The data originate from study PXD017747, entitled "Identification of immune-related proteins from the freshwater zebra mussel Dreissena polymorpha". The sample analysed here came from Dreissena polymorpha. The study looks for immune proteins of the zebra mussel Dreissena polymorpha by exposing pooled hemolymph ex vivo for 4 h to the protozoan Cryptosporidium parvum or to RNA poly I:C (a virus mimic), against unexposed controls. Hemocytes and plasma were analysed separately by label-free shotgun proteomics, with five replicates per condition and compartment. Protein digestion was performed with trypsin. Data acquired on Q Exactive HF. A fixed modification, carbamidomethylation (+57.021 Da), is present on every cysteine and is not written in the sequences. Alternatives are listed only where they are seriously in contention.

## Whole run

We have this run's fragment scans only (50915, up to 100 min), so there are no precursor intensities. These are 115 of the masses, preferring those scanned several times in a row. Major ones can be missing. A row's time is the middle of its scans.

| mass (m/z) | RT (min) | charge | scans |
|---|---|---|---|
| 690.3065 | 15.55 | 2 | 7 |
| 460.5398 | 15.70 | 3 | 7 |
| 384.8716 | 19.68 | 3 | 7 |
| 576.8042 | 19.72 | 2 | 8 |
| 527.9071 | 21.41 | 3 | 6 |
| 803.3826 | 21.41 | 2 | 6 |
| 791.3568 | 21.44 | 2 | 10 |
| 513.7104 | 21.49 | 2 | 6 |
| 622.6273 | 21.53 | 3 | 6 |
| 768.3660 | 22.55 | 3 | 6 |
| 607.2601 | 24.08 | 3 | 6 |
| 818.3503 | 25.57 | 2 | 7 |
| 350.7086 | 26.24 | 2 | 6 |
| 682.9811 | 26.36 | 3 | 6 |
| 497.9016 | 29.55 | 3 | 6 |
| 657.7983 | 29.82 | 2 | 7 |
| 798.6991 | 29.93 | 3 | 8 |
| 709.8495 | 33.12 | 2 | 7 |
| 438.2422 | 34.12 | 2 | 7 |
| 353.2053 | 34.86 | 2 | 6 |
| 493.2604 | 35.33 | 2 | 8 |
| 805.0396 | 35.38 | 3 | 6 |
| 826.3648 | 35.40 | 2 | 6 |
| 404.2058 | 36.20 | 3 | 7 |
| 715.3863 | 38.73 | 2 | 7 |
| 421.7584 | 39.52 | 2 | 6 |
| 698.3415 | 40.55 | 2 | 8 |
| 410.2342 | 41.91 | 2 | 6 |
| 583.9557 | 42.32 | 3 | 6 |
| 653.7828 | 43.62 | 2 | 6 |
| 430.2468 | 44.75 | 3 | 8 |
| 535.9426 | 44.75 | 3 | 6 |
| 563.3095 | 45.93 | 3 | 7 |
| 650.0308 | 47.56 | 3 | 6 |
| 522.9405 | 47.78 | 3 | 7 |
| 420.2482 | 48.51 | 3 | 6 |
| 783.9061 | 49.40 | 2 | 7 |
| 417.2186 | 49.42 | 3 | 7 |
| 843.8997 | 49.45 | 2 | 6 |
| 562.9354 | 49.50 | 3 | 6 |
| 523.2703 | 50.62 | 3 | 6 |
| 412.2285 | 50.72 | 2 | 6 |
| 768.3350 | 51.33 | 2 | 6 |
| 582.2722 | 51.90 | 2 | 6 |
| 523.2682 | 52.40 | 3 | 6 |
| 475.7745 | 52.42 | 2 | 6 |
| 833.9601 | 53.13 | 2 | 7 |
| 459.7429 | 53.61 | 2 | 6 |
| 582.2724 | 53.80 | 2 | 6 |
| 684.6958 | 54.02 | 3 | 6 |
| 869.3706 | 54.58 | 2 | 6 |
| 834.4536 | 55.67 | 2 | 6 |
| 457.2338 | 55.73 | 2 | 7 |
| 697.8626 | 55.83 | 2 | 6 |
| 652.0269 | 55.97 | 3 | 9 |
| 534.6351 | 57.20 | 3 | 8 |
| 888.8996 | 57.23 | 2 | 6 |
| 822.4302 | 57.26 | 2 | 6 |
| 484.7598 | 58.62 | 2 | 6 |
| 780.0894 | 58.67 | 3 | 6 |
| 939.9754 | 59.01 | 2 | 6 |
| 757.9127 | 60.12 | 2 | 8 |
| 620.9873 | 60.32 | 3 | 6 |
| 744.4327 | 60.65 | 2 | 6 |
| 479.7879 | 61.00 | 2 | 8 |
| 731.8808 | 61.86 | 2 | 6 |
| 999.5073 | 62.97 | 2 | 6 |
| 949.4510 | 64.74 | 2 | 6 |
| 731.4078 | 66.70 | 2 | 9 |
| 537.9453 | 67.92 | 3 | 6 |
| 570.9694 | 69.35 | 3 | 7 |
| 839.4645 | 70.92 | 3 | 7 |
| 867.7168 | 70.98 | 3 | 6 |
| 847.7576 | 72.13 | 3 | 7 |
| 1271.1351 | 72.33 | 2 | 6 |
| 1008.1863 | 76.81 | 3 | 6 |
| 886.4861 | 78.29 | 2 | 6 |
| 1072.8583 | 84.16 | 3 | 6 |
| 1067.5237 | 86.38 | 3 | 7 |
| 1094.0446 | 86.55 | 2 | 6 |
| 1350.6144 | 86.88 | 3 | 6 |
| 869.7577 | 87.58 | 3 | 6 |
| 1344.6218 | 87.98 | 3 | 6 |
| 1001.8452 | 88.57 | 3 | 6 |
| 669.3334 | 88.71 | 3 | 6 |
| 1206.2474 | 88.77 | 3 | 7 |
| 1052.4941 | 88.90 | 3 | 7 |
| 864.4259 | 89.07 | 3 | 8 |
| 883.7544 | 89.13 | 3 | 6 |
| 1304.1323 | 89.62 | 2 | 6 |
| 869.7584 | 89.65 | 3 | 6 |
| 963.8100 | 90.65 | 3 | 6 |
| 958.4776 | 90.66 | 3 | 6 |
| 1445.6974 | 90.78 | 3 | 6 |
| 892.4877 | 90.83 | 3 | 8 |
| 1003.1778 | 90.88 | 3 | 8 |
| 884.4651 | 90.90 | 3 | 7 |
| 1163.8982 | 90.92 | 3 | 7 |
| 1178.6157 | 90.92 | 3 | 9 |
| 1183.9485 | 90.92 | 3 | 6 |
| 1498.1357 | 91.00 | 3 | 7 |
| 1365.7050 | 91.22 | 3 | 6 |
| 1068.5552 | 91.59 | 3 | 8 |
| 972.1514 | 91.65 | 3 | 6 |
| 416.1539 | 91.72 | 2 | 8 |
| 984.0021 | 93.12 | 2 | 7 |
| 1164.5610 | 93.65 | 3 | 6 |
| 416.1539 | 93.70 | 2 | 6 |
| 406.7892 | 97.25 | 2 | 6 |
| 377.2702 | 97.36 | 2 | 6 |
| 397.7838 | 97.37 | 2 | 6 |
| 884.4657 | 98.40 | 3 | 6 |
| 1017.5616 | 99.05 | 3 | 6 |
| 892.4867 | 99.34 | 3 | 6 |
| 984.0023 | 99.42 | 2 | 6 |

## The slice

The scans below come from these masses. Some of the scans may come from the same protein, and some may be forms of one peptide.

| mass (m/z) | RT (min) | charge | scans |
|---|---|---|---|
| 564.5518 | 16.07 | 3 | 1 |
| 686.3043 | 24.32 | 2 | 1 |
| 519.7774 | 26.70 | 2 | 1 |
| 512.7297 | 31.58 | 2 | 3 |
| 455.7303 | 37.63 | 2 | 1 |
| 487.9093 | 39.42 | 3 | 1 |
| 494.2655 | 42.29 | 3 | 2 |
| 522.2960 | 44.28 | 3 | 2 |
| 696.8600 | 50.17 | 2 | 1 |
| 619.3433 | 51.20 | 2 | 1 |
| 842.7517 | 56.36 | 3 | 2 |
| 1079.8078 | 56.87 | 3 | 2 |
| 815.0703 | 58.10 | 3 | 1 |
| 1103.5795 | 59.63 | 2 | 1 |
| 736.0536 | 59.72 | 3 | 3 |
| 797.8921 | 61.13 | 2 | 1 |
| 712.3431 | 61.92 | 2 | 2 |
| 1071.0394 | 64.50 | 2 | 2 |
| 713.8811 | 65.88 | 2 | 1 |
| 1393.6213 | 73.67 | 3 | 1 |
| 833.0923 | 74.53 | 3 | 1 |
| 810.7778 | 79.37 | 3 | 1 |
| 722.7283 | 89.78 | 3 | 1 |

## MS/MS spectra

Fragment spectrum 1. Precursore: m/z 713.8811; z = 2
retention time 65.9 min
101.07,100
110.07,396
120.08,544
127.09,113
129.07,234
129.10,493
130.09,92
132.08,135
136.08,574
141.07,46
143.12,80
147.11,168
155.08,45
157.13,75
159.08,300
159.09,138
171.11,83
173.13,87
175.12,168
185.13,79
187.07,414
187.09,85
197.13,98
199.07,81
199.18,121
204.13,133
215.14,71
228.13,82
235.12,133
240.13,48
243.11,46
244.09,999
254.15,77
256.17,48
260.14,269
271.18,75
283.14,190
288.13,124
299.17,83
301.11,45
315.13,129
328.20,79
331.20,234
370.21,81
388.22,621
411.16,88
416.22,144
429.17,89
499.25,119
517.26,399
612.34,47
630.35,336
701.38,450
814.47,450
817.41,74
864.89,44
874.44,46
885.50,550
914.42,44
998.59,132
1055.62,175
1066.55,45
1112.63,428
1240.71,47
Peak annotations:
m/z 101.07: AG-CO internal
m/z 127.09: GP-CO internal
m/z 129.07: AG internal
m/z 129.10: y(1)-H2O
m/z 130.09: y(1)-NH3
m/z 143.12: GL-CO internal
m/z 147.11: y(1)
m/z 155.08: GP internal
m/z 157.13: LA-CO internal
m/z 159.08: a(2)
m/z 171.11: GL internal
m/z 185.13: LA internal
m/z 187.07: b(2)
m/z 228.13: GGL internal
m/z 243.11: GAGG internal
m/z 244.09: b(3)
m/z 256.17: ALA internal
m/z 299.17: AGGL internal
m/z 315.13: b(4)
m/z 331.20: y(3)
m/z 370.21: y(4)-H2O
m/z 388.22: y(4)
m/z 411.16: b(6)-H2O
m/z 429.17: b(6)
m/z 499.25: y(5)-H2O
m/z 517.26: y(5)
m/z 612.34: y(6)-H2O
m/z 630.35: y(6)
m/z 701.38: y(7)
m/z 814.47: y(8)
m/z 885.50: y(9)
m/z 998.59: y(10)
m/z 1055.62: y(11)
m/z 1112.63: y(12)
Call: DAGAGGLALAIEGPSK
Probability correct: 0.99
Alternatives: nothing close
From: Uncharacterized protein (DPMN_118122, A0A9D4JN80)

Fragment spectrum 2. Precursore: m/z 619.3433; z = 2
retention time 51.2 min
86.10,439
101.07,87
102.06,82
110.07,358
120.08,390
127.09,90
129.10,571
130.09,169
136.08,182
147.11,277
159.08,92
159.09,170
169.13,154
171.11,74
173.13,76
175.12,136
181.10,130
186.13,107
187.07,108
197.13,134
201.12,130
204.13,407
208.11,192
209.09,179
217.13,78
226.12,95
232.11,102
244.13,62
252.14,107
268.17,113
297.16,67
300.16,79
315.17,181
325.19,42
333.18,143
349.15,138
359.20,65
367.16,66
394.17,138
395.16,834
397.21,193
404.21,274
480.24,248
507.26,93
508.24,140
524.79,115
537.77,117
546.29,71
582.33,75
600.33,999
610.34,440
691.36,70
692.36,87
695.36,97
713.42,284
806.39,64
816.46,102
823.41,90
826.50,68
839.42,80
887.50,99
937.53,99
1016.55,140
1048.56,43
Peak annotations:
m/z 86.10: imm. L/I
m/z 101.07: a(1)
m/z 102.06: imm. E
m/z 129.10: y(1)-H2O
m/z 130.09: y(1)-NH3
m/z 147.11: y(1)
m/z 159.08: AD-CO internal
m/z 169.13: PV-CO internal
m/z 171.11: VA internal
m/z 186.13: y(2)-H2O
m/z 187.07: AD internal
m/z 197.13: PV internal
m/z 204.13: y(2)
m/z 208.11: b(2)-H2O
m/z 209.09: b(2)-NH3
m/z 226.12: b(2)
m/z 268.17: PVA internal
m/z 297.16: b(3)
m/z 300.16: ADI internal
m/z 315.17: y(3)-H2O
m/z 333.18: y(3)
m/z 394.17: b(4)-H2O
m/z 395.16: b(4)-NH3
m/z 397.21: PADI internal
m/z 404.21: y(4)
m/z 507.26: b(5)-H2O
m/z 508.24: b(5)-NH3
m/z 582.33: y(6)-H2O
m/z 600.33: y(6)
m/z 610.34: p-H2O(2+)
m/z 713.42: y(7)
m/z 816.46: b(8)-H2O
m/z 826.50: y(8)
m/z 887.50: b(9)-H2O
m/z 1016.55: b(10)-H2O
Call: QPADIIPVAEGK
Probability correct: 0.99
Alternatives: nothing close
From: Uncharacterized protein (DPMN_118122, A0A9D4JN80)

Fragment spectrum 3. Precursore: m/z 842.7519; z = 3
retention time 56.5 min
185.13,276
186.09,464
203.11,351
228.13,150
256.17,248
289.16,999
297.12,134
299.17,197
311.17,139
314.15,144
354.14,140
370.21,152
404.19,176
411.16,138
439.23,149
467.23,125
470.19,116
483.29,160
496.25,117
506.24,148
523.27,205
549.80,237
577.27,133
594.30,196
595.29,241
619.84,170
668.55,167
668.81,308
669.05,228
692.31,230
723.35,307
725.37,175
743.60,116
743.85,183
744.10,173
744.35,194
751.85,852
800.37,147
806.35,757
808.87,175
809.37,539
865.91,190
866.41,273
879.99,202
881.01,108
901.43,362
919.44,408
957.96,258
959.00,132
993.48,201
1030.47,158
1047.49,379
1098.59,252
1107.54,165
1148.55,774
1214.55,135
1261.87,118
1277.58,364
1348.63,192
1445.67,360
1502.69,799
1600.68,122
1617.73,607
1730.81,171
Peak annotations:
m/z 185.13: LA internal
m/z 186.09: b(3)
m/z 228.13: IN internal
m/z 256.17: ALA internal
m/z 289.16: y(2)
m/z 297.12: b(4)-NH3
m/z 299.17: GGLA internal
m/z 314.15: b(4)
m/z 354.14: b(5)-NH3
m/z 404.19: y(3)
m/z 411.16: b(6)-NH3
m/z 523.27: b(7)-H2O
m/z 594.30: b(8)-H2O
m/z 595.29: b(8)-NH3
m/z 692.31: y(5)
m/z 723.35: y(12)(2+)
m/z 751.85: y(13)(2+)
m/z 800.37: y(14)-H2O(2+)
m/z 806.35: y(6)
m/z 809.37: y(14)(2+)
m/z 865.91: y(15)(2+)
m/z 866.41: y(15)(2+) M+1
m/z 901.43: y(16)(2+)
m/z 919.44: y(7)
m/z 957.96: y(17)(2+)
m/z 993.48: y(18)(2+)
m/z 1030.47: y(8)-NH3
m/z 1047.49: y(8)
m/z 1148.55: y(9)
m/z 1277.58: y(10)
m/z 1348.63: y(11)
m/z 1445.67: y(12)
m/z 1502.69: y(13)
m/z 1600.68: y(14)-NH3
m/z 1617.73: y(14)
m/z 1730.81: y(15)
Call: GAGQGGLALAIDGPAETQINCKDNR
Probability correct: 0.99
Alternatives: nothing close
From: Uncharacterized protein (DPMN_118122, A0A9D4JN80)

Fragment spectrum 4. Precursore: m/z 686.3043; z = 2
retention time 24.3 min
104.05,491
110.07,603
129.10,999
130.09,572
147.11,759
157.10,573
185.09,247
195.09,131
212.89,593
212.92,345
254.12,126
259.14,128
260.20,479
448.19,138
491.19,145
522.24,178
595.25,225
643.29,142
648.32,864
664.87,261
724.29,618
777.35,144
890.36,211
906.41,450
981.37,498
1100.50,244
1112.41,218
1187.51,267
Peak annotations:
m/z 104.05: imm. M
m/z 110.07: imm. H
m/z 129.10: y(1)-H2O
m/z 130.09: y(1)-NH3
m/z 147.11: y(1)
m/z 157.10: a(2)
m/z 185.09: b(2)
m/z 195.09: GH internal
m/z 254.12: b(3)-H2O
m/z 260.20: y(2)
m/z 448.19: b(5)-H2O
m/z 491.19: b(9)(2+)
m/z 522.24: y(8)(2+)
m/z 595.25: b(6)
m/z 648.32: y(5)
m/z 724.29: b(7)
m/z 777.35: y(6)
m/z 906.41: y(7)
m/z 981.37: b(9)
m/z 1100.50: y(9)
m/z 1112.41: b(10)
m/z 1187.51: y(10)
Call: SPSGHEEPCMLK
Probability correct: 0.99
Alternatives: nothing close
From: Uncharacterized protein (DPMN_118122, A0A9D4JN80)

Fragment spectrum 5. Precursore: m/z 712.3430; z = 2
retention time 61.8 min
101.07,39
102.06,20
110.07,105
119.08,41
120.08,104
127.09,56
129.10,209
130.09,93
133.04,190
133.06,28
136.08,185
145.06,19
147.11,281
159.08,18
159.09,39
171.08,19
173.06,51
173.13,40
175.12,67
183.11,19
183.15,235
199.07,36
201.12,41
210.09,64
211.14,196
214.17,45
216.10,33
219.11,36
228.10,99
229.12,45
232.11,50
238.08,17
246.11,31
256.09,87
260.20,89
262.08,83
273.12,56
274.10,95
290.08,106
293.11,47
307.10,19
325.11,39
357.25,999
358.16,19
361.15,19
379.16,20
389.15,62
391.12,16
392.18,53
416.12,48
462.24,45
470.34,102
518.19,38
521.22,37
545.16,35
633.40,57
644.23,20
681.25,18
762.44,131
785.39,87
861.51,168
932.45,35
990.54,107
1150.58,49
Peak annotations:
m/z 102.06: imm. E
m/z 129.10: y(1)-H2O
m/z 130.09: y(1)-NH3
m/z 133.04: imm. C(cam)
m/z 136.08: imm. Y
m/z 145.06: a(2)
m/z 147.11: y(1)
m/z 159.08: GT internal
m/z 173.06: b(2)
m/z 183.15: IP-CO internal
m/z 201.12: EV-CO internal
m/z 211.14: IP internal
m/z 229.12: EV internal
m/z 246.11: a(3)
m/z 256.09: b(3)-H2O
m/z 260.20: y(2)
m/z 262.08: TC internal
m/z 274.10: b(3)
m/z 290.08: CE internal
m/z 293.11: EY internal
m/z 357.25: y(3)
m/z 358.16: EVE internal
m/z 389.15: CEV internal
m/z 392.18: VEY internal
m/z 416.12: b(4)-H2O
m/z 470.34: y(4)
m/z 518.19: CEVE internal
m/z 521.22: EVEY internal
m/z 545.16: b(5)-H2O
m/z 633.40: y(5)
m/z 644.23: b(6)-H2O
m/z 762.44: y(6)
m/z 861.51: y(7)
m/z 990.54: y(8)
m/z 1150.58: y(9)
Call: DGTCEVEYIPIK
Probability correct: 0.99
Alternatives: nothing close
From: Uncharacterized protein (DPMN_118122, A0A9D4JN80)

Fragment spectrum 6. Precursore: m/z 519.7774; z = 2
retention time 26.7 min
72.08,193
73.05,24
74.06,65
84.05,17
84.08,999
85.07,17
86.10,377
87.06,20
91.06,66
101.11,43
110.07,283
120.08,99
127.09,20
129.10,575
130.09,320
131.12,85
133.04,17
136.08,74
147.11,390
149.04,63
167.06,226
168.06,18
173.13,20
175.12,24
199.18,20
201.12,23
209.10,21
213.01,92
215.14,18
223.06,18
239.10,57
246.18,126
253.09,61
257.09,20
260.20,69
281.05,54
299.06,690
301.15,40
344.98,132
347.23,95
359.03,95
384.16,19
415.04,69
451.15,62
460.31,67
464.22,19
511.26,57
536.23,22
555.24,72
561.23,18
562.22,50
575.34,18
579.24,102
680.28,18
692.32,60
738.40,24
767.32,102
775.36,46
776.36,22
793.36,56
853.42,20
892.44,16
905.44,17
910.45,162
Peak annotations:
m/z 72.08: imm. V
m/z 74.06: imm. T
m/z 84.08: imm. K-NH3
m/z 86.10: imm. L/I
m/z 101.11: a(1)
m/z 129.10: y(1)-H2O
m/z 130.09: y(1)-NH3
m/z 136.08: imm. Y
m/z 147.11: y(1)
m/z 246.18: y(2)
m/z 301.15: b(3)
m/z 347.23: y(3)
m/z 451.15: GDYD internal
m/z 460.31: y(4)
m/z 464.22: b(4)
m/z 511.26: p-NH3(2+)
m/z 561.23: b(5)-H2O
m/z 562.22: b(5)-NH3
m/z 575.34: y(5)
m/z 579.24: b(5)
m/z 692.32: b(6)
m/z 738.40: y(6)
m/z 775.36: b(7)-H2O
m/z 776.36: b(7)-NH3
m/z 793.36: b(7)
m/z 853.42: y(7)
m/z 892.44: b(8)
m/z 910.45: y(8)
Call: KGDYDITVK
Probability correct: 0.99
Alternatives: nothing close
From: Uncharacterized protein (DPMN_118122, A0A9D4JN80)

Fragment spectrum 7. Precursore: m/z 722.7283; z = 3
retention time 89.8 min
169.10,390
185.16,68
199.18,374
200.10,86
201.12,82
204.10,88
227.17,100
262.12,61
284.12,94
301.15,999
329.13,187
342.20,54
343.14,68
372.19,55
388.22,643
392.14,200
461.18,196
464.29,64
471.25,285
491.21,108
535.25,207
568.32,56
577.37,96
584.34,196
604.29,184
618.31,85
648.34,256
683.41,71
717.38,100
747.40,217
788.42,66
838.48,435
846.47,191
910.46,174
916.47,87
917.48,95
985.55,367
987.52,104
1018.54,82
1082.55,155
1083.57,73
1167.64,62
Peak annotations:
m/z 388.22: y(4)
m/z 464.29: b(5)
m/z 471.25: y(5)-CH4SO
m/z 535.25: y(5)
m/z 577.37: b(6)
m/z 584.34: y(6)-CH4SO
m/z 648.34: y(6)
m/z 683.41: y(7)-CH4SO
m/z 747.40: y(7)
m/z 838.48: b(8)
m/z 846.47: y(8)-CH4SO
m/z 910.46: y(8)
m/z 985.55: b(9)
m/z 1082.55: y(10)
Call: IPVGPIFNFVTAYVIM(ox)PSGK
Probability correct: 0.99
Alternatives: nothing close
From: Uncharacterized protein (DPMN_118122, A0A9D4JN80)

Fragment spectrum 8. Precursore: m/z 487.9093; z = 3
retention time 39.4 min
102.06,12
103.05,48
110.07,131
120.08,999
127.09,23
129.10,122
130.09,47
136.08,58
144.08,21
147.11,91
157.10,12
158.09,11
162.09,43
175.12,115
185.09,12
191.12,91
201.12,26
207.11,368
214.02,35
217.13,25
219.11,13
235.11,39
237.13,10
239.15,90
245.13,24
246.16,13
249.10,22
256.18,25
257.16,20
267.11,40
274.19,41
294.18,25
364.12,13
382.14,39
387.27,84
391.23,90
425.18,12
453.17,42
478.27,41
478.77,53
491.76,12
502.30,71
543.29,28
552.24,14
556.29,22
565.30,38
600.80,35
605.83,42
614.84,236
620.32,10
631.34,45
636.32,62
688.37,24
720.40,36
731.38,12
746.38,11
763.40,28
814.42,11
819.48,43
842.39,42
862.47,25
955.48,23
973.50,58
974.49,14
Peak annotations: none made
Call: none found

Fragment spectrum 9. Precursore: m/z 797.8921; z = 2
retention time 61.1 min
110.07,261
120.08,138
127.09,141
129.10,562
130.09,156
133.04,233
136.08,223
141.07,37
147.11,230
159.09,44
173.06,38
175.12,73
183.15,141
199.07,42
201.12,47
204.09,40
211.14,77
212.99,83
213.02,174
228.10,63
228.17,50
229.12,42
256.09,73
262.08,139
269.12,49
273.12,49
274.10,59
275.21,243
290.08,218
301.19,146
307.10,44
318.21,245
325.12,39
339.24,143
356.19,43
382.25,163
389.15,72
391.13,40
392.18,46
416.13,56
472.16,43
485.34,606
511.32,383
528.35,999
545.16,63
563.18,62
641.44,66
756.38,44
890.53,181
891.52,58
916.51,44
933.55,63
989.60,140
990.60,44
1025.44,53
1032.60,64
Relative to scan 5, the neutral mass is about 171.10 Da heavier. Shared peaks include scan 5's b(2), b(3) and y(1). Shifted by that mass: that scan's y(3) to 528.35 (y(4) here), y(4) to 641.44 (y(5) here), y(6) to 933.55 (y(7) here), y(7) to 1032.60 (y(8) here).
Peak annotations:
m/z 129.10: y(1)-H2O
m/z 130.09: y(1)-NH3
m/z 133.04: imm. C(cam)
m/z 136.08: imm. Y
m/z 147.11: y(1)
m/z 173.06: b(2)
m/z 256.09: b(3)-H2O
m/z 274.10: b(3)
m/z 301.19: y(2)-NH3
m/z 318.21: y(2)
m/z 382.25: PIK(carb) internal
m/z 389.15: CEV internal
m/z 391.13: TCE internal
m/z 392.18: VEY internal
m/z 416.13: b(4)-H2O
m/z 511.32: y(4)-NH3
m/z 528.35: y(4)
m/z 545.16: b(5)-H2O
m/z 563.18: b(5)
m/z 641.44: y(5)
m/z 916.51: y(7)-NH3
m/z 933.55: y(7)
m/z 1032.60: y(8)
Call: DGTCEVEYIPIK(carb)K
Probability correct: 0.85
Alternatives: nothing close
From: Uncharacterized protein (DPMN_118122, A0A9D4JN80)

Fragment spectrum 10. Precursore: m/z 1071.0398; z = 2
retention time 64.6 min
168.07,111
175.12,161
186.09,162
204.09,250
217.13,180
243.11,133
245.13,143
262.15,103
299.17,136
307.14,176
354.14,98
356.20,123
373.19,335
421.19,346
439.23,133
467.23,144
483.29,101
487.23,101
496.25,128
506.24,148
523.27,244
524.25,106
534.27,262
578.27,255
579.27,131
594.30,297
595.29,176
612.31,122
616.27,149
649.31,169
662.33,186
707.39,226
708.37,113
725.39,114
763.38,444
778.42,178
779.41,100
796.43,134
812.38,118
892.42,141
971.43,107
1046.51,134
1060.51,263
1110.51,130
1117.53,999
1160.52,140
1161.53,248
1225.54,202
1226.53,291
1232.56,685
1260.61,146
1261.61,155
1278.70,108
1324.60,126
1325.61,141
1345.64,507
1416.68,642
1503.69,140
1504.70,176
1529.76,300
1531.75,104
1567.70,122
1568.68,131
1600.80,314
Against scan 3, this peptide measures about 385.17 Da lighter. Shared peaks include that scan's b(3). Shifted by that mass: scan 3's y(5) to 307.14 (y(2) here), y(6) to 421.19 (y(3) here), y(7) to 534.27 (y(4) here), y(8) to 662.33 (y(5) here), y(9) to 763.38 (y(6) here).
Peak annotations:
m/z 186.09: b(3)
m/z 243.11: GQG internal
m/z 299.17: GGLA internal
m/z 307.14: y(2)
m/z 354.14: b(5)-NH3
m/z 356.20: QIN internal
m/z 421.19: y(3)
m/z 523.27: b(7)-H2O
m/z 524.25: b(7)-NH3
m/z 534.27: y(4)
m/z 594.30: b(8)-H2O
m/z 595.29: b(8)-NH3
m/z 612.31: b(8)
m/z 662.33: y(5)
m/z 707.39: b(9)-H2O
m/z 708.37: b(9)-NH3
m/z 725.39: b(9)
m/z 763.38: y(6)
m/z 778.42: b(10)-H2O
m/z 779.41: b(10)-NH3
m/z 796.43: b(10)
m/z 892.42: y(7)
m/z 1060.51: y(9)
m/z 1117.53: y(10)
m/z 1232.56: y(11)
m/z 1345.64: y(12)
m/z 1416.68: y(13)
m/z 1529.76: y(14)
m/z 1600.80: y(15)
Call: GAGQGGLALAIDGPAETQINCK
Probability correct: 0.99
Alternatives: nothing close
From: Uncharacterized protein (DPMN_118122, A0A9D4JN80)

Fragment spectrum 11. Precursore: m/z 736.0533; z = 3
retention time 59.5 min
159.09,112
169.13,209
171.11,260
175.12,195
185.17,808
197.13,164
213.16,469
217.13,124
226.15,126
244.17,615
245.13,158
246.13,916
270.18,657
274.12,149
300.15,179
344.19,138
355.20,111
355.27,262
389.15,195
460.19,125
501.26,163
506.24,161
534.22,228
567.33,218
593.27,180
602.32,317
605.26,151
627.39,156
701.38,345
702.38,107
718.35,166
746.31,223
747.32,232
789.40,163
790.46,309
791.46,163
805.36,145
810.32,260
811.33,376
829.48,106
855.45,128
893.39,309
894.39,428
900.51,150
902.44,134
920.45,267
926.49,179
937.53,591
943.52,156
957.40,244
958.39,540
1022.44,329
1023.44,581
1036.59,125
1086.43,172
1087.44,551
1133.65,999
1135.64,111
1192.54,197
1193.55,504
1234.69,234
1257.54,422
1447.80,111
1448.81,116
Peak annotations: none made
Call: no confident match

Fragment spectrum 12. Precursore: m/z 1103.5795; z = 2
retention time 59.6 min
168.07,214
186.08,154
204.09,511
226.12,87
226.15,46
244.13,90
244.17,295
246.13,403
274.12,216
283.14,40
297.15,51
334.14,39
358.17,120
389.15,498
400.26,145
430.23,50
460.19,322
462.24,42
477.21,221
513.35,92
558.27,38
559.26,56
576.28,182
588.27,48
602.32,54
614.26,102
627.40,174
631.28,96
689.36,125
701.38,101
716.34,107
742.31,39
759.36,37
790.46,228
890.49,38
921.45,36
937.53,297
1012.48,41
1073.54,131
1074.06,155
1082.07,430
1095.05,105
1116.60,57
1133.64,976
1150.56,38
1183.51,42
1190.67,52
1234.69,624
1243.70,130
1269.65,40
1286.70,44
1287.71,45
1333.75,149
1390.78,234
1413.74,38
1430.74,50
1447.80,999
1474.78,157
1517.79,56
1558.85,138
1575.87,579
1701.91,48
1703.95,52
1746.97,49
Peak annotations: none made
Call: none found

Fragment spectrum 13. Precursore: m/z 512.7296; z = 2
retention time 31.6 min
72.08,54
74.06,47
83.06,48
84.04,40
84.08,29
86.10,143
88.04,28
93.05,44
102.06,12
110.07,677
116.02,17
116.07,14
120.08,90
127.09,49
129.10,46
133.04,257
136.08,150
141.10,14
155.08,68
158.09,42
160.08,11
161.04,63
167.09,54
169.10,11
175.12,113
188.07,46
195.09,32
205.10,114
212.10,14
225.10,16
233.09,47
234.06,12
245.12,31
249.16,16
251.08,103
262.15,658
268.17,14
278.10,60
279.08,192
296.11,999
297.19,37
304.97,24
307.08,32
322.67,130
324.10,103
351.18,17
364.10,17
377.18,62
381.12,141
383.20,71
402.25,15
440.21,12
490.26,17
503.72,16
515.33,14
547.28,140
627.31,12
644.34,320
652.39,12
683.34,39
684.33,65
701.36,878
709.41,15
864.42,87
Peak annotations:
m/z 86.10: imm. L/I
m/z 88.04: imm. D
m/z 127.09: GP-CO internal
m/z 133.04: a(1)
m/z 136.08: imm. Y
m/z 155.08: GP internal
m/z 158.09: y(1)-NH3
m/z 175.12: y(1)
m/z 212.10: GPG internal
m/z 245.12: y(2)-NH3
m/z 262.15: y(2)
m/z 268.17: PGL internal
m/z 296.11: a(2)
m/z 322.67: y(6)(2+)
m/z 324.10: b(2)
m/z 351.18: y(7)(2+)
m/z 377.18: y(3)
m/z 381.12: b(3)
m/z 490.26: y(4)
m/z 503.72: p-H2O(2+)
m/z 547.28: y(5)
m/z 627.31: y(6)-NH3
m/z 644.34: y(6)
m/z 683.34: y(7)-H2O
m/z 684.33: y(7)-NH3
m/z 701.36: y(7)
m/z 864.42: y(8)
Call: CYGPGLDSR
Probability correct: 0.99
Alternatives: nothing close
From: Uncharacterized protein (DPMN_118122, A0A9D4JN80)

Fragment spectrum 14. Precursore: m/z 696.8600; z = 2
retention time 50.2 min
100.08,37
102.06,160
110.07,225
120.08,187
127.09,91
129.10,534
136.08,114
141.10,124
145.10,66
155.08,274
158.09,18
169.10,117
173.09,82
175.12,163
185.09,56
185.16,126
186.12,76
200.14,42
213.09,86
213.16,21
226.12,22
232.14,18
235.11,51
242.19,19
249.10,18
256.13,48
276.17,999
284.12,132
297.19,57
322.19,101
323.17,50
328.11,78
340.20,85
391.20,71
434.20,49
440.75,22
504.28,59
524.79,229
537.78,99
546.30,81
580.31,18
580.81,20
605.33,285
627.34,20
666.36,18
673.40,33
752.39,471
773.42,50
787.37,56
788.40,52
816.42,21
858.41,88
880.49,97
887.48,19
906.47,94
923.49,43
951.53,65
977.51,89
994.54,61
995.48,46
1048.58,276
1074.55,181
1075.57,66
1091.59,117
Peak annotations:
m/z 102.06: imm. E
m/z 120.08: imm. F
m/z 141.10: PA-CO internal
m/z 145.10: a(2)
m/z 155.08: b(2)-H2O
m/z 158.09: y(1)-NH3
m/z 169.10: PA internal
m/z 173.09: b(2)
m/z 175.12: y(1)
m/z 276.17: y(2)
m/z 284.12: b(3)-H2O
m/z 340.20: PAK(carb) internal
m/z 391.20: y(3)
m/z 504.28: y(4)
m/z 537.78: y(9)-NH3(2+)
m/z 546.30: y(9)(2+)
m/z 605.33: y(5)
m/z 752.39: y(6)
m/z 788.40: b(7)
m/z 906.47: y(7)-NH3
m/z 923.49: y(7)
m/z 977.51: y(8)-NH3
m/z 994.54: y(8)
m/z 1074.55: y(9)-NH3
m/z 1091.59: y(9)
Call: ATEPAK(carb)FTIDTR
Probability correct: 0.90
Alternatives: nothing close
From: Uncharacterized protein (DPMN_118122, A0A9D4JN80)

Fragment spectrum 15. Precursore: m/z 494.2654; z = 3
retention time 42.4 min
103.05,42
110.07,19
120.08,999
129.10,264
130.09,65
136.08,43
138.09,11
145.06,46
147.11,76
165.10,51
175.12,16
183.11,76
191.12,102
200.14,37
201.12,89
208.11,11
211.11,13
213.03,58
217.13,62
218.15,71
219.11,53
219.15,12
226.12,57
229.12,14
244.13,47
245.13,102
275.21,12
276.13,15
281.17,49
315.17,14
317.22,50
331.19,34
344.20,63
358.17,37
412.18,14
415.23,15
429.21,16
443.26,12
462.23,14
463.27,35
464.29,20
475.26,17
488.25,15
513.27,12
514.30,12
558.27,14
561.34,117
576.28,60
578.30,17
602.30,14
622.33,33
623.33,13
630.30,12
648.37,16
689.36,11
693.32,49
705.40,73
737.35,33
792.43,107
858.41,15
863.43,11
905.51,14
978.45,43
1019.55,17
Peak annotations:
m/z 120.08: imm. F
m/z 129.10: y(1)-H2O
m/z 130.09: y(1)-NH3
m/z 145.06: SG internal
m/z 147.11: y(1)
m/z 191.12: a(2)
m/z 200.14: y(2)-H2O
m/z 201.12: y(2)-NH3
m/z 217.13: PF-CO internal
m/z 218.15: y(2)
m/z 219.11: b(2)
m/z 244.13: DK internal
m/z 245.13: PF internal
m/z 281.17: y(5)(2+)
m/z 315.17: ADK internal
m/z 317.22: y(3)
m/z 344.20: y(7)-H2O(2+)
m/z 358.17: DKN internal
m/z 415.23: PFVA internal
m/z 429.21: ADKN internal
m/z 443.26: KNIS internal
m/z 462.23: b(4)
m/z 464.29: y(4)
m/z 561.34: y(5)
m/z 576.28: b(5)
m/z 648.37: y(6)
m/z 689.36: b(6)
m/z 705.40: y(7)
m/z 792.43: y(8)
m/z 905.51: y(9)
m/z 1019.55: y(10)
Call: FADKNISGSPFVAK
Probability correct: 0.99
Alternatives: nothing close
From: Uncharacterized protein (DPMN_118122, A0A9D4JN80)

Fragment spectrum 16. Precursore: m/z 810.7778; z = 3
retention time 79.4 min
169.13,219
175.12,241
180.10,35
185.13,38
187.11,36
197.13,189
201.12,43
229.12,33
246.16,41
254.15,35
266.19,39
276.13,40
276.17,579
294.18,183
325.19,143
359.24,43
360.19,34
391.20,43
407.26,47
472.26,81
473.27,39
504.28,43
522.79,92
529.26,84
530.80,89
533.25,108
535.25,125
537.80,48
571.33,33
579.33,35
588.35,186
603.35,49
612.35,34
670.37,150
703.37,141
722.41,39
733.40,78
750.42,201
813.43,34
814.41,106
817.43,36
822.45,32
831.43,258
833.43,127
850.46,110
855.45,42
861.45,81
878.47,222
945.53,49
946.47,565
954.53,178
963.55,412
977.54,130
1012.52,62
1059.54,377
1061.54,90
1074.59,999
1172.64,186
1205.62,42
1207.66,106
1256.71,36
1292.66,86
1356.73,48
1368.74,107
Peak annotations:
m/z 175.12: y(1)
m/z 187.11: b(2)
m/z 276.17: y(2)
m/z 325.19: PVQ internal
m/z 391.20: y(3)
m/z 472.26: PVQF internal
m/z 504.28: y(4)
m/z 529.26: b(6)
m/z 537.80: y(9)(2+)
m/z 571.33: PVQFV internal
m/z 603.35: y(5)
m/z 750.42: y(6)
m/z 855.45: b(9)
m/z 861.45: y(7)-NH3
m/z 878.47: y(7)
m/z 954.53: b(10)
m/z 977.54: y(8)
m/z 1074.59: y(9)
m/z 1207.66: b(13)-H2O
m/z 1292.66: y(11)
m/z 1356.73: b(14)
Call: VSGDGIKPTVLASMPVQFVIDTR
Probability correct: 0.99
Alternatives: nothing close
From: Uncharacterized protein (DPMN_118122, A0A9D4JN80)

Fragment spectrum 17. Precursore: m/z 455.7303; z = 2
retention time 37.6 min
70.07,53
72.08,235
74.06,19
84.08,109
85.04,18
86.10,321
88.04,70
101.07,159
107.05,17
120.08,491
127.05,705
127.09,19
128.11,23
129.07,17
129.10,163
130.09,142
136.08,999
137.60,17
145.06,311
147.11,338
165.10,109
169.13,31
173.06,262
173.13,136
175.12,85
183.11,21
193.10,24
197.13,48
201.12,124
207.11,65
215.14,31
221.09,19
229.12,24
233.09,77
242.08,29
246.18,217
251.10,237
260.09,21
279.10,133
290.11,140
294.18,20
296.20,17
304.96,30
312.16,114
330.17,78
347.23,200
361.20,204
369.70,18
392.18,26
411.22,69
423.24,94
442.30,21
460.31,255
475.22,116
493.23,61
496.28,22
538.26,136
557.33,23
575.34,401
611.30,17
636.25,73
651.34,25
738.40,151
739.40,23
Compared with scan 6, the neutral mass is about 128.09 Da lighter. Recurring here: that scan's y(1), y(2), y(3), y(4), y(5) and y(6). Shifted by that mass: that scan's b(3) to 173.06 (b(2) here).
Peak annotations:
m/z 72.08: imm. V
m/z 74.06: imm. T
m/z 84.08: imm. K-NH3
m/z 86.10: imm. L/I
m/z 88.04: imm. D
m/z 129.10: y(1)-H2O
m/z 130.09: y(1)-NH3
m/z 136.08: imm. Y
m/z 145.06: a(2)
m/z 147.11: y(1)
m/z 173.06: b(2)
m/z 173.13: TV-CO internal
m/z 183.11: TV-H2O internal
m/z 197.13: IT-H2O internal
m/z 201.12: TV internal
m/z 215.14: IT internal
m/z 229.12: DI internal
m/z 246.18: y(2)
m/z 251.10: DY-CO internal
m/z 279.10: DY internal
m/z 312.16: DIT-H2O internal
m/z 330.17: DIT internal
m/z 347.23: y(3)
m/z 369.70: y(6)(2+)
m/z 392.18: YDI internal
m/z 442.30: y(4)-H2O
m/z 460.31: y(4)
m/z 493.23: YDIT internal
m/z 557.33: y(5)-H2O
m/z 575.34: y(5)
m/z 738.40: y(6)
Call: GDYDITVK
Probability correct: 0.99
Alternatives: nothing close
From: Uncharacterized protein (DPMN_118122, A0A9D4JN80)

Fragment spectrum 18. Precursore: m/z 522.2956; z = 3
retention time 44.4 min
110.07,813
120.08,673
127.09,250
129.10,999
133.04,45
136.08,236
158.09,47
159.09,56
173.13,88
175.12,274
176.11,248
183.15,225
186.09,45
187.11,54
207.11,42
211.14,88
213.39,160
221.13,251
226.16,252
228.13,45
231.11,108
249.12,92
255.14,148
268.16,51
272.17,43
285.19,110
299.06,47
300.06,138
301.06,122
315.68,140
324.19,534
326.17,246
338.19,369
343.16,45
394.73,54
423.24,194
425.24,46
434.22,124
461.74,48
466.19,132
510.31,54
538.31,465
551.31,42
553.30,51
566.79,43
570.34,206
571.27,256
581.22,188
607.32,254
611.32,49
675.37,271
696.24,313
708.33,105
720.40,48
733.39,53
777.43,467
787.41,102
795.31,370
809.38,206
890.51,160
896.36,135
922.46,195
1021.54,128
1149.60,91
Peak annotations:
m/z 110.07: imm. H
m/z 120.08: imm. F
m/z 127.09: b(2)-NH3(2+)
m/z 158.09: y(1)-NH3
m/z 175.12: y(1)
m/z 255.14: y(2)-NH3
m/z 272.17: y(2)
m/z 338.19: b(6)(2+)
m/z 394.73: b(7)(2+)
m/z 423.24: b(8)(2+)
m/z 510.31: a(5)
m/z 538.31: b(5)
m/z 607.32: y(5)
m/z 675.37: b(6)
m/z 720.40: y(6)
m/z 777.43: y(7)
m/z 890.51: y(8)
Call: RLPNGHLGISFTPR
Probability correct: 0.99
Alternatives: nothing close
From: Uncharacterized protein (DPMN_118122, A0A9D4JN80)

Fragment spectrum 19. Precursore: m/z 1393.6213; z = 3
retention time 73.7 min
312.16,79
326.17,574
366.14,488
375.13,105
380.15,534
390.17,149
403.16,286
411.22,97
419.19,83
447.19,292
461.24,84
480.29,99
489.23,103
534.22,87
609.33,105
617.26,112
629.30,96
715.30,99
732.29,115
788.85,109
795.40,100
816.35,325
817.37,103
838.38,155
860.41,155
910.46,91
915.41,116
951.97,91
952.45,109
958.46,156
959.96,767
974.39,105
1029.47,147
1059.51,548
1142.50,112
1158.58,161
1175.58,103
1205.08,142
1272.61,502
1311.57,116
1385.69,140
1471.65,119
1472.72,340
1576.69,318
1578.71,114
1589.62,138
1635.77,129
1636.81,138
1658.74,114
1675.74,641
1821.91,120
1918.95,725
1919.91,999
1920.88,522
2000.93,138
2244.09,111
Peak annotations:
m/z 326.17: PEV internal
m/z 375.13: CVD internal
m/z 390.17: YPE internal
m/z 403.16: b(3)
m/z 447.19: PGEY internal
m/z 480.29: y(4)
m/z 489.23: YPEV internal
m/z 534.22: PGEYS internal
m/z 609.33: y(5)
m/z 617.26: b(5)
m/z 795.40: y(7)
m/z 958.46: y(8)
m/z 959.96: y(17)(2+)
m/z 974.39: b(8)
m/z 1059.51: y(9)
m/z 1158.58: y(10)
m/z 1272.61: y(11)
m/z 1385.69: y(12)
m/z 1472.72: y(13)
m/z 1589.62: b(14)-H2O
m/z 1918.95: y(17)
m/z 2000.93: y(18)-NH3
m/z 2244.09: y(20)
Call: IECVDNQDGTCDVTYYPEVPGEYSINVTYADEHVPK with an M+2 precursor
Probability correct: 0.90
Alternatives: nothing close
From: Uncharacterized protein (DPMN_118122, A0A9D4JN80)

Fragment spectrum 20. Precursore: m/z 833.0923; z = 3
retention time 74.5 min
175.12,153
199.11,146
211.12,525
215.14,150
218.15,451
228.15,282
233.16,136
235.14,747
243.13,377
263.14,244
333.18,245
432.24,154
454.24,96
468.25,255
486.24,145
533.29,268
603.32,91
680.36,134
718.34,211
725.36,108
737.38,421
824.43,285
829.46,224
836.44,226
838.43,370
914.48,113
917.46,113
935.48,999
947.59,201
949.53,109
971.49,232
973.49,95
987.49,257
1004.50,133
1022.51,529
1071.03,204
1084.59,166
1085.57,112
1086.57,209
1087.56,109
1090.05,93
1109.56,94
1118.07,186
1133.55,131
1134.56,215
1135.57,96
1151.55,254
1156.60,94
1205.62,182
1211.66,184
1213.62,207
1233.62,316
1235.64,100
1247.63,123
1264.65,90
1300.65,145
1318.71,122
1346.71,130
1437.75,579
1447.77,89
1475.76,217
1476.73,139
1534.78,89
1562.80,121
Peak annotations:
m/z 199.11: PT internal
m/z 215.14: LE-CO internal
m/z 218.15: y(2)
m/z 235.14: a(2)
m/z 243.13: LE internal
m/z 263.14: b(2)
m/z 333.18: y(3)
m/z 432.24: y(4)
m/z 468.25: y(9)(2+)
m/z 533.29: y(5)
m/z 680.36: y(6)
m/z 737.38: y(7)
m/z 838.43: y(8)
m/z 917.46: y(9)-H2O
m/z 935.48: y(9)
m/z 987.49: b(9)
m/z 1004.50: y(10)-H2O
m/z 1022.51: y(10)
m/z 1118.07: y(21)(2+)
m/z 1133.55: y(11)-H2O
m/z 1151.55: y(11)
m/z 1205.62: a(11)
m/z 1233.62: b(11)
m/z 1264.65: y(12)
m/z 1318.71: a(12)
m/z 1346.71: b(12)
m/z 1475.76: b(13)
m/z 1534.78: a(14)
m/z 1562.80: b(14)
Call: VYGPGLERDVFLESPTGFTVDAK
Probability correct: 0.99
Alternatives: nothing close
From: Uncharacterized protein (DPMN_118122, A0A9D4JN80)

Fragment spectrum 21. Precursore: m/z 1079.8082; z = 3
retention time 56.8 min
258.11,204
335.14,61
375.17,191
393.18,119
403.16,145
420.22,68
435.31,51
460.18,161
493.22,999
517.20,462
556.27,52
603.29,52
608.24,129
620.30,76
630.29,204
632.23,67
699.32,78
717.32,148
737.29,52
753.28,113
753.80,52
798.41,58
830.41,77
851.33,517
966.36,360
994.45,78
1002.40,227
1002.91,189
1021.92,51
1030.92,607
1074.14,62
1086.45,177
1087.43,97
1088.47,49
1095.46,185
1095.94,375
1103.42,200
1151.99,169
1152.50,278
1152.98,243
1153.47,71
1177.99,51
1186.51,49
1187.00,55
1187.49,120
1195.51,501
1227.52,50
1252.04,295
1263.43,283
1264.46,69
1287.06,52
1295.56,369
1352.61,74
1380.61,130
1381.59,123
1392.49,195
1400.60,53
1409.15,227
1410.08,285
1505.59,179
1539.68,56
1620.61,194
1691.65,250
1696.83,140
Peak annotations:
m/z 258.11: b(3)
m/z 403.16: b(4)-H2O
m/z 460.18: b(5)-H2O
m/z 493.22: y(4)
m/z 517.20: b(6)-H2O
m/z 608.24: y(5)
m/z 630.29: b(7)-H2O
m/z 632.23: y(10)(2+)
m/z 717.32: b(8)-H2O
m/z 737.29: y(6)
m/z 753.28: y(12)(2+)
m/z 830.41: b(9)-H2O
m/z 851.33: y(7)
m/z 966.36: y(8)
m/z 1002.40: y(17)(2+)
m/z 1021.92: y(18)-H2O(2+)
m/z 1030.92: y(18)(2+)
m/z 1074.14: p-NH3(3+)
m/z 1086.45: y(19)-H2O(2+)
m/z 1095.46: y(19)(2+)
m/z 1103.42: y(9)
m/z 1151.99: y(20)(2+)
m/z 1186.51: y(21)-H2O(2+)
m/z 1187.00: y(21)-NH3(2+)
m/z 1187.49: y(21)-NH3(2+) M+1
m/z 1195.51: y(21)(2+)
m/z 1252.04: y(22)(2+)
m/z 1263.43: y(10)
m/z 1287.06: y(23)-NH3(2+)
m/z 1295.56: y(23)(2+)
m/z 1380.61: y(25)(2+)
m/z 1392.49: y(11)
m/z 1400.60: y(26)-NH3(2+)
m/z 1409.15: y(26)(2+)
m/z 1505.59: y(12)
m/z 1620.61: y(13)
m/z 1691.65: y(14)
Call: EAGYGGLSLSIEGPSKADIECHDNEDGTCR
Probability correct: 0.99
Alternatives: nothing close
From: Uncharacterized protein (DPMN_118122, A0A9D4JN80)

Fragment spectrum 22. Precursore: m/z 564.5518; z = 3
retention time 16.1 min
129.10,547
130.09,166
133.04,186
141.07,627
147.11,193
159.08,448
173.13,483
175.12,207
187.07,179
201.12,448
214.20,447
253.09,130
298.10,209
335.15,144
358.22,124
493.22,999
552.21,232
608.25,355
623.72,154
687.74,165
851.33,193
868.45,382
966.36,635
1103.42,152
Relative to scan 21, this peptide measures about 1545.77 Da lighter. Shared peaks include that scan's y(4), y(5), y(7), y(8) and y(9).
Peak annotations:
m/z 133.04: imm. C(cam)
m/z 159.08: a(2)
m/z 175.12: y(1)
m/z 187.07: b(2)
m/z 253.09: HD internal
m/z 298.10: CH internal
m/z 335.15: y(2)
m/z 493.22: y(4)
m/z 552.21: y(9)(2+)
m/z 608.25: y(5)
m/z 623.72: y(10)-NH3(2+)
m/z 687.74: y(11)-H2O(2+)
m/z 851.33: y(7)
m/z 966.36: y(8)
m/z 1103.42: y(9)
Call: ADIECHDNEDGTCR
Probability correct: 0.99
Alternatives: nothing close
From: Uncharacterized protein (DPMN_118122, A0A9D4JN80)

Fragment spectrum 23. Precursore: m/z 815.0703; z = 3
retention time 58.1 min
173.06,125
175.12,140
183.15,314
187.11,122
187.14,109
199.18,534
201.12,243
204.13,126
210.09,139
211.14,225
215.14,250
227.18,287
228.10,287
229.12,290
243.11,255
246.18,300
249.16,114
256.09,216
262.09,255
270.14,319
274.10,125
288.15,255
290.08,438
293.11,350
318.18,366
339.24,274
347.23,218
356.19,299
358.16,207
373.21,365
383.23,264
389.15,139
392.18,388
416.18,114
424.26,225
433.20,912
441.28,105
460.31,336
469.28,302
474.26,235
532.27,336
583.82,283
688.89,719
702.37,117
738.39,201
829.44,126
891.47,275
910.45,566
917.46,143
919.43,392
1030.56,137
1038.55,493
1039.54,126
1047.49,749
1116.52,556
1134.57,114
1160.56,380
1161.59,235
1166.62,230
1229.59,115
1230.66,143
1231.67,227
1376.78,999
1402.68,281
Compared with scan 5, the neutral mass is about 1019.52 Da heavier. The peaks in common include scan 5's b(2) and b(3). Shifted by that mass: scan 5's y(1) to 1166.62 (y(10) here), y(3) to 1376.78 (y(12) here).
Peak annotations:
m/z 173.06: b(2)
m/z 246.18: y(2)
m/z 256.09: b(3)-H2O
m/z 274.10: b(3)
m/z 339.24: PIK internal
m/z 347.23: y(3)
m/z 358.16: EVE internal
m/z 389.15: CEV internal
m/z 392.18: VEY internal
m/z 460.31: y(4)
m/z 583.82: y(10)(2+)
m/z 688.89: y(12)(2+)
m/z 738.39: y(6)
m/z 891.47: y(15)(2+)
m/z 910.45: y(8)
m/z 1038.55: y(9)
m/z 1166.62: y(10)
m/z 1376.78: y(12)
Call: DGTCEVEYIPIKKGDYDITVK
Probability correct: 0.99
Alternatives: nothing close
From: Uncharacterized protein (DPMN_118122, A0A9D4JN80)

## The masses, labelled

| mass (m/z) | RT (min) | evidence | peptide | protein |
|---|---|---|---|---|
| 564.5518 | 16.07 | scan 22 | ADIECHDNEDGTCR | Uncharacterized protein (A0A9D4JN80) |
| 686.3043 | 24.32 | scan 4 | SPSGHEEPCMLK | Uncharacterized protein (A0A9D4JN80) |
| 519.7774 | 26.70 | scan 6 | KGDYDITVK | Uncharacterized protein (A0A9D4JN80) |
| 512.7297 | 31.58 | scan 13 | CYGPGLDSR | Uncharacterized protein (A0A9D4JN80) |
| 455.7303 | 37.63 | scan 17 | GDYDITVK | Uncharacterized protein (A0A9D4JN80) |
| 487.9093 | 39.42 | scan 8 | not assigned | - |
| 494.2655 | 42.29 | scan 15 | FADKNISGSPFVAK | Uncharacterized protein (A0A9D4JN80) |
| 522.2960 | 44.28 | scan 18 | RLPNGHLGISFTPR | Uncharacterized protein (A0A9D4JN80) |
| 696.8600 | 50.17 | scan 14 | ATEPAK(carb)FTIDTR | Uncharacterized protein (A0A9D4JN80) |
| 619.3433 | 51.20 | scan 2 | QPADIIPVAEGK | Uncharacterized protein (A0A9D4JN80) |
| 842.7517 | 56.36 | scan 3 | GAGQGGLALAIDGPAETQINCKDNR | Uncharacterized protein (A0A9D4JN80) |
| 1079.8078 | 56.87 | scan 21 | EAGYGGLSLSIEGPSKADIECHDNEDGTCR | Uncharacterized protein (A0A9D4JN80) |
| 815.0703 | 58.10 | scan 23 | DGTCEVEYIPIKKGDYDITVK | Uncharacterized protein (A0A9D4JN80) |
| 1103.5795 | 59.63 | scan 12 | not assigned | - |
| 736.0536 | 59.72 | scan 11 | not assigned | - |
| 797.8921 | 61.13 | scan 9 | DGTCEVEYIPIK(carb)K | Uncharacterized protein (A0A9D4JN80) |
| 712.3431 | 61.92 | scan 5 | DGTCEVEYIPIK | Uncharacterized protein (A0A9D4JN80) |
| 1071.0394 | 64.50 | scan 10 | GAGQGGLALAIDGPAETQINCK | Uncharacterized protein (A0A9D4JN80) |
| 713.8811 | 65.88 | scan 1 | DAGAGGLALAIEGPSK | Uncharacterized protein (A0A9D4JN80) |
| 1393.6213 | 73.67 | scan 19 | IECVDNQDGTCDVTYYPEVPGEYSINVTYADEHVPK with an M+2 precursor | Uncharacterized protein (A0A9D4JN80) |
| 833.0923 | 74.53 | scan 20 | VYGPGLERDVFLESPTGFTVDAK | Uncharacterized protein (A0A9D4JN80) |
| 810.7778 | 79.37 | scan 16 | VSGDGIKPTVLASMPVQFVIDTR | Uncharacterized protein (A0A9D4JN80) |
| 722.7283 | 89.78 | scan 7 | IPVGPIFNFVTAYVIM(ox)PSGK | Uncharacterized protein (A0A9D4JN80) |

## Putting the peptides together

- Scans 1, 2, 3, 4, 5, 6, 7, 9, 10, 13, 14, 15, 16, 17, 18, 19, 20, 21, 22 and 23: 20 peptides of Uncharacterized protein (DPMN_118122, A0A9D4JN80). These scans cover residues 2404-2415, 2435-2470, 2490-2512, 2611-2656, 2682-2690, 2724-2735, 2779-2801, 2990-3009, 3087-3102, 3133-3146, 3182-3207 and 3267-3296 of its 3838 residues.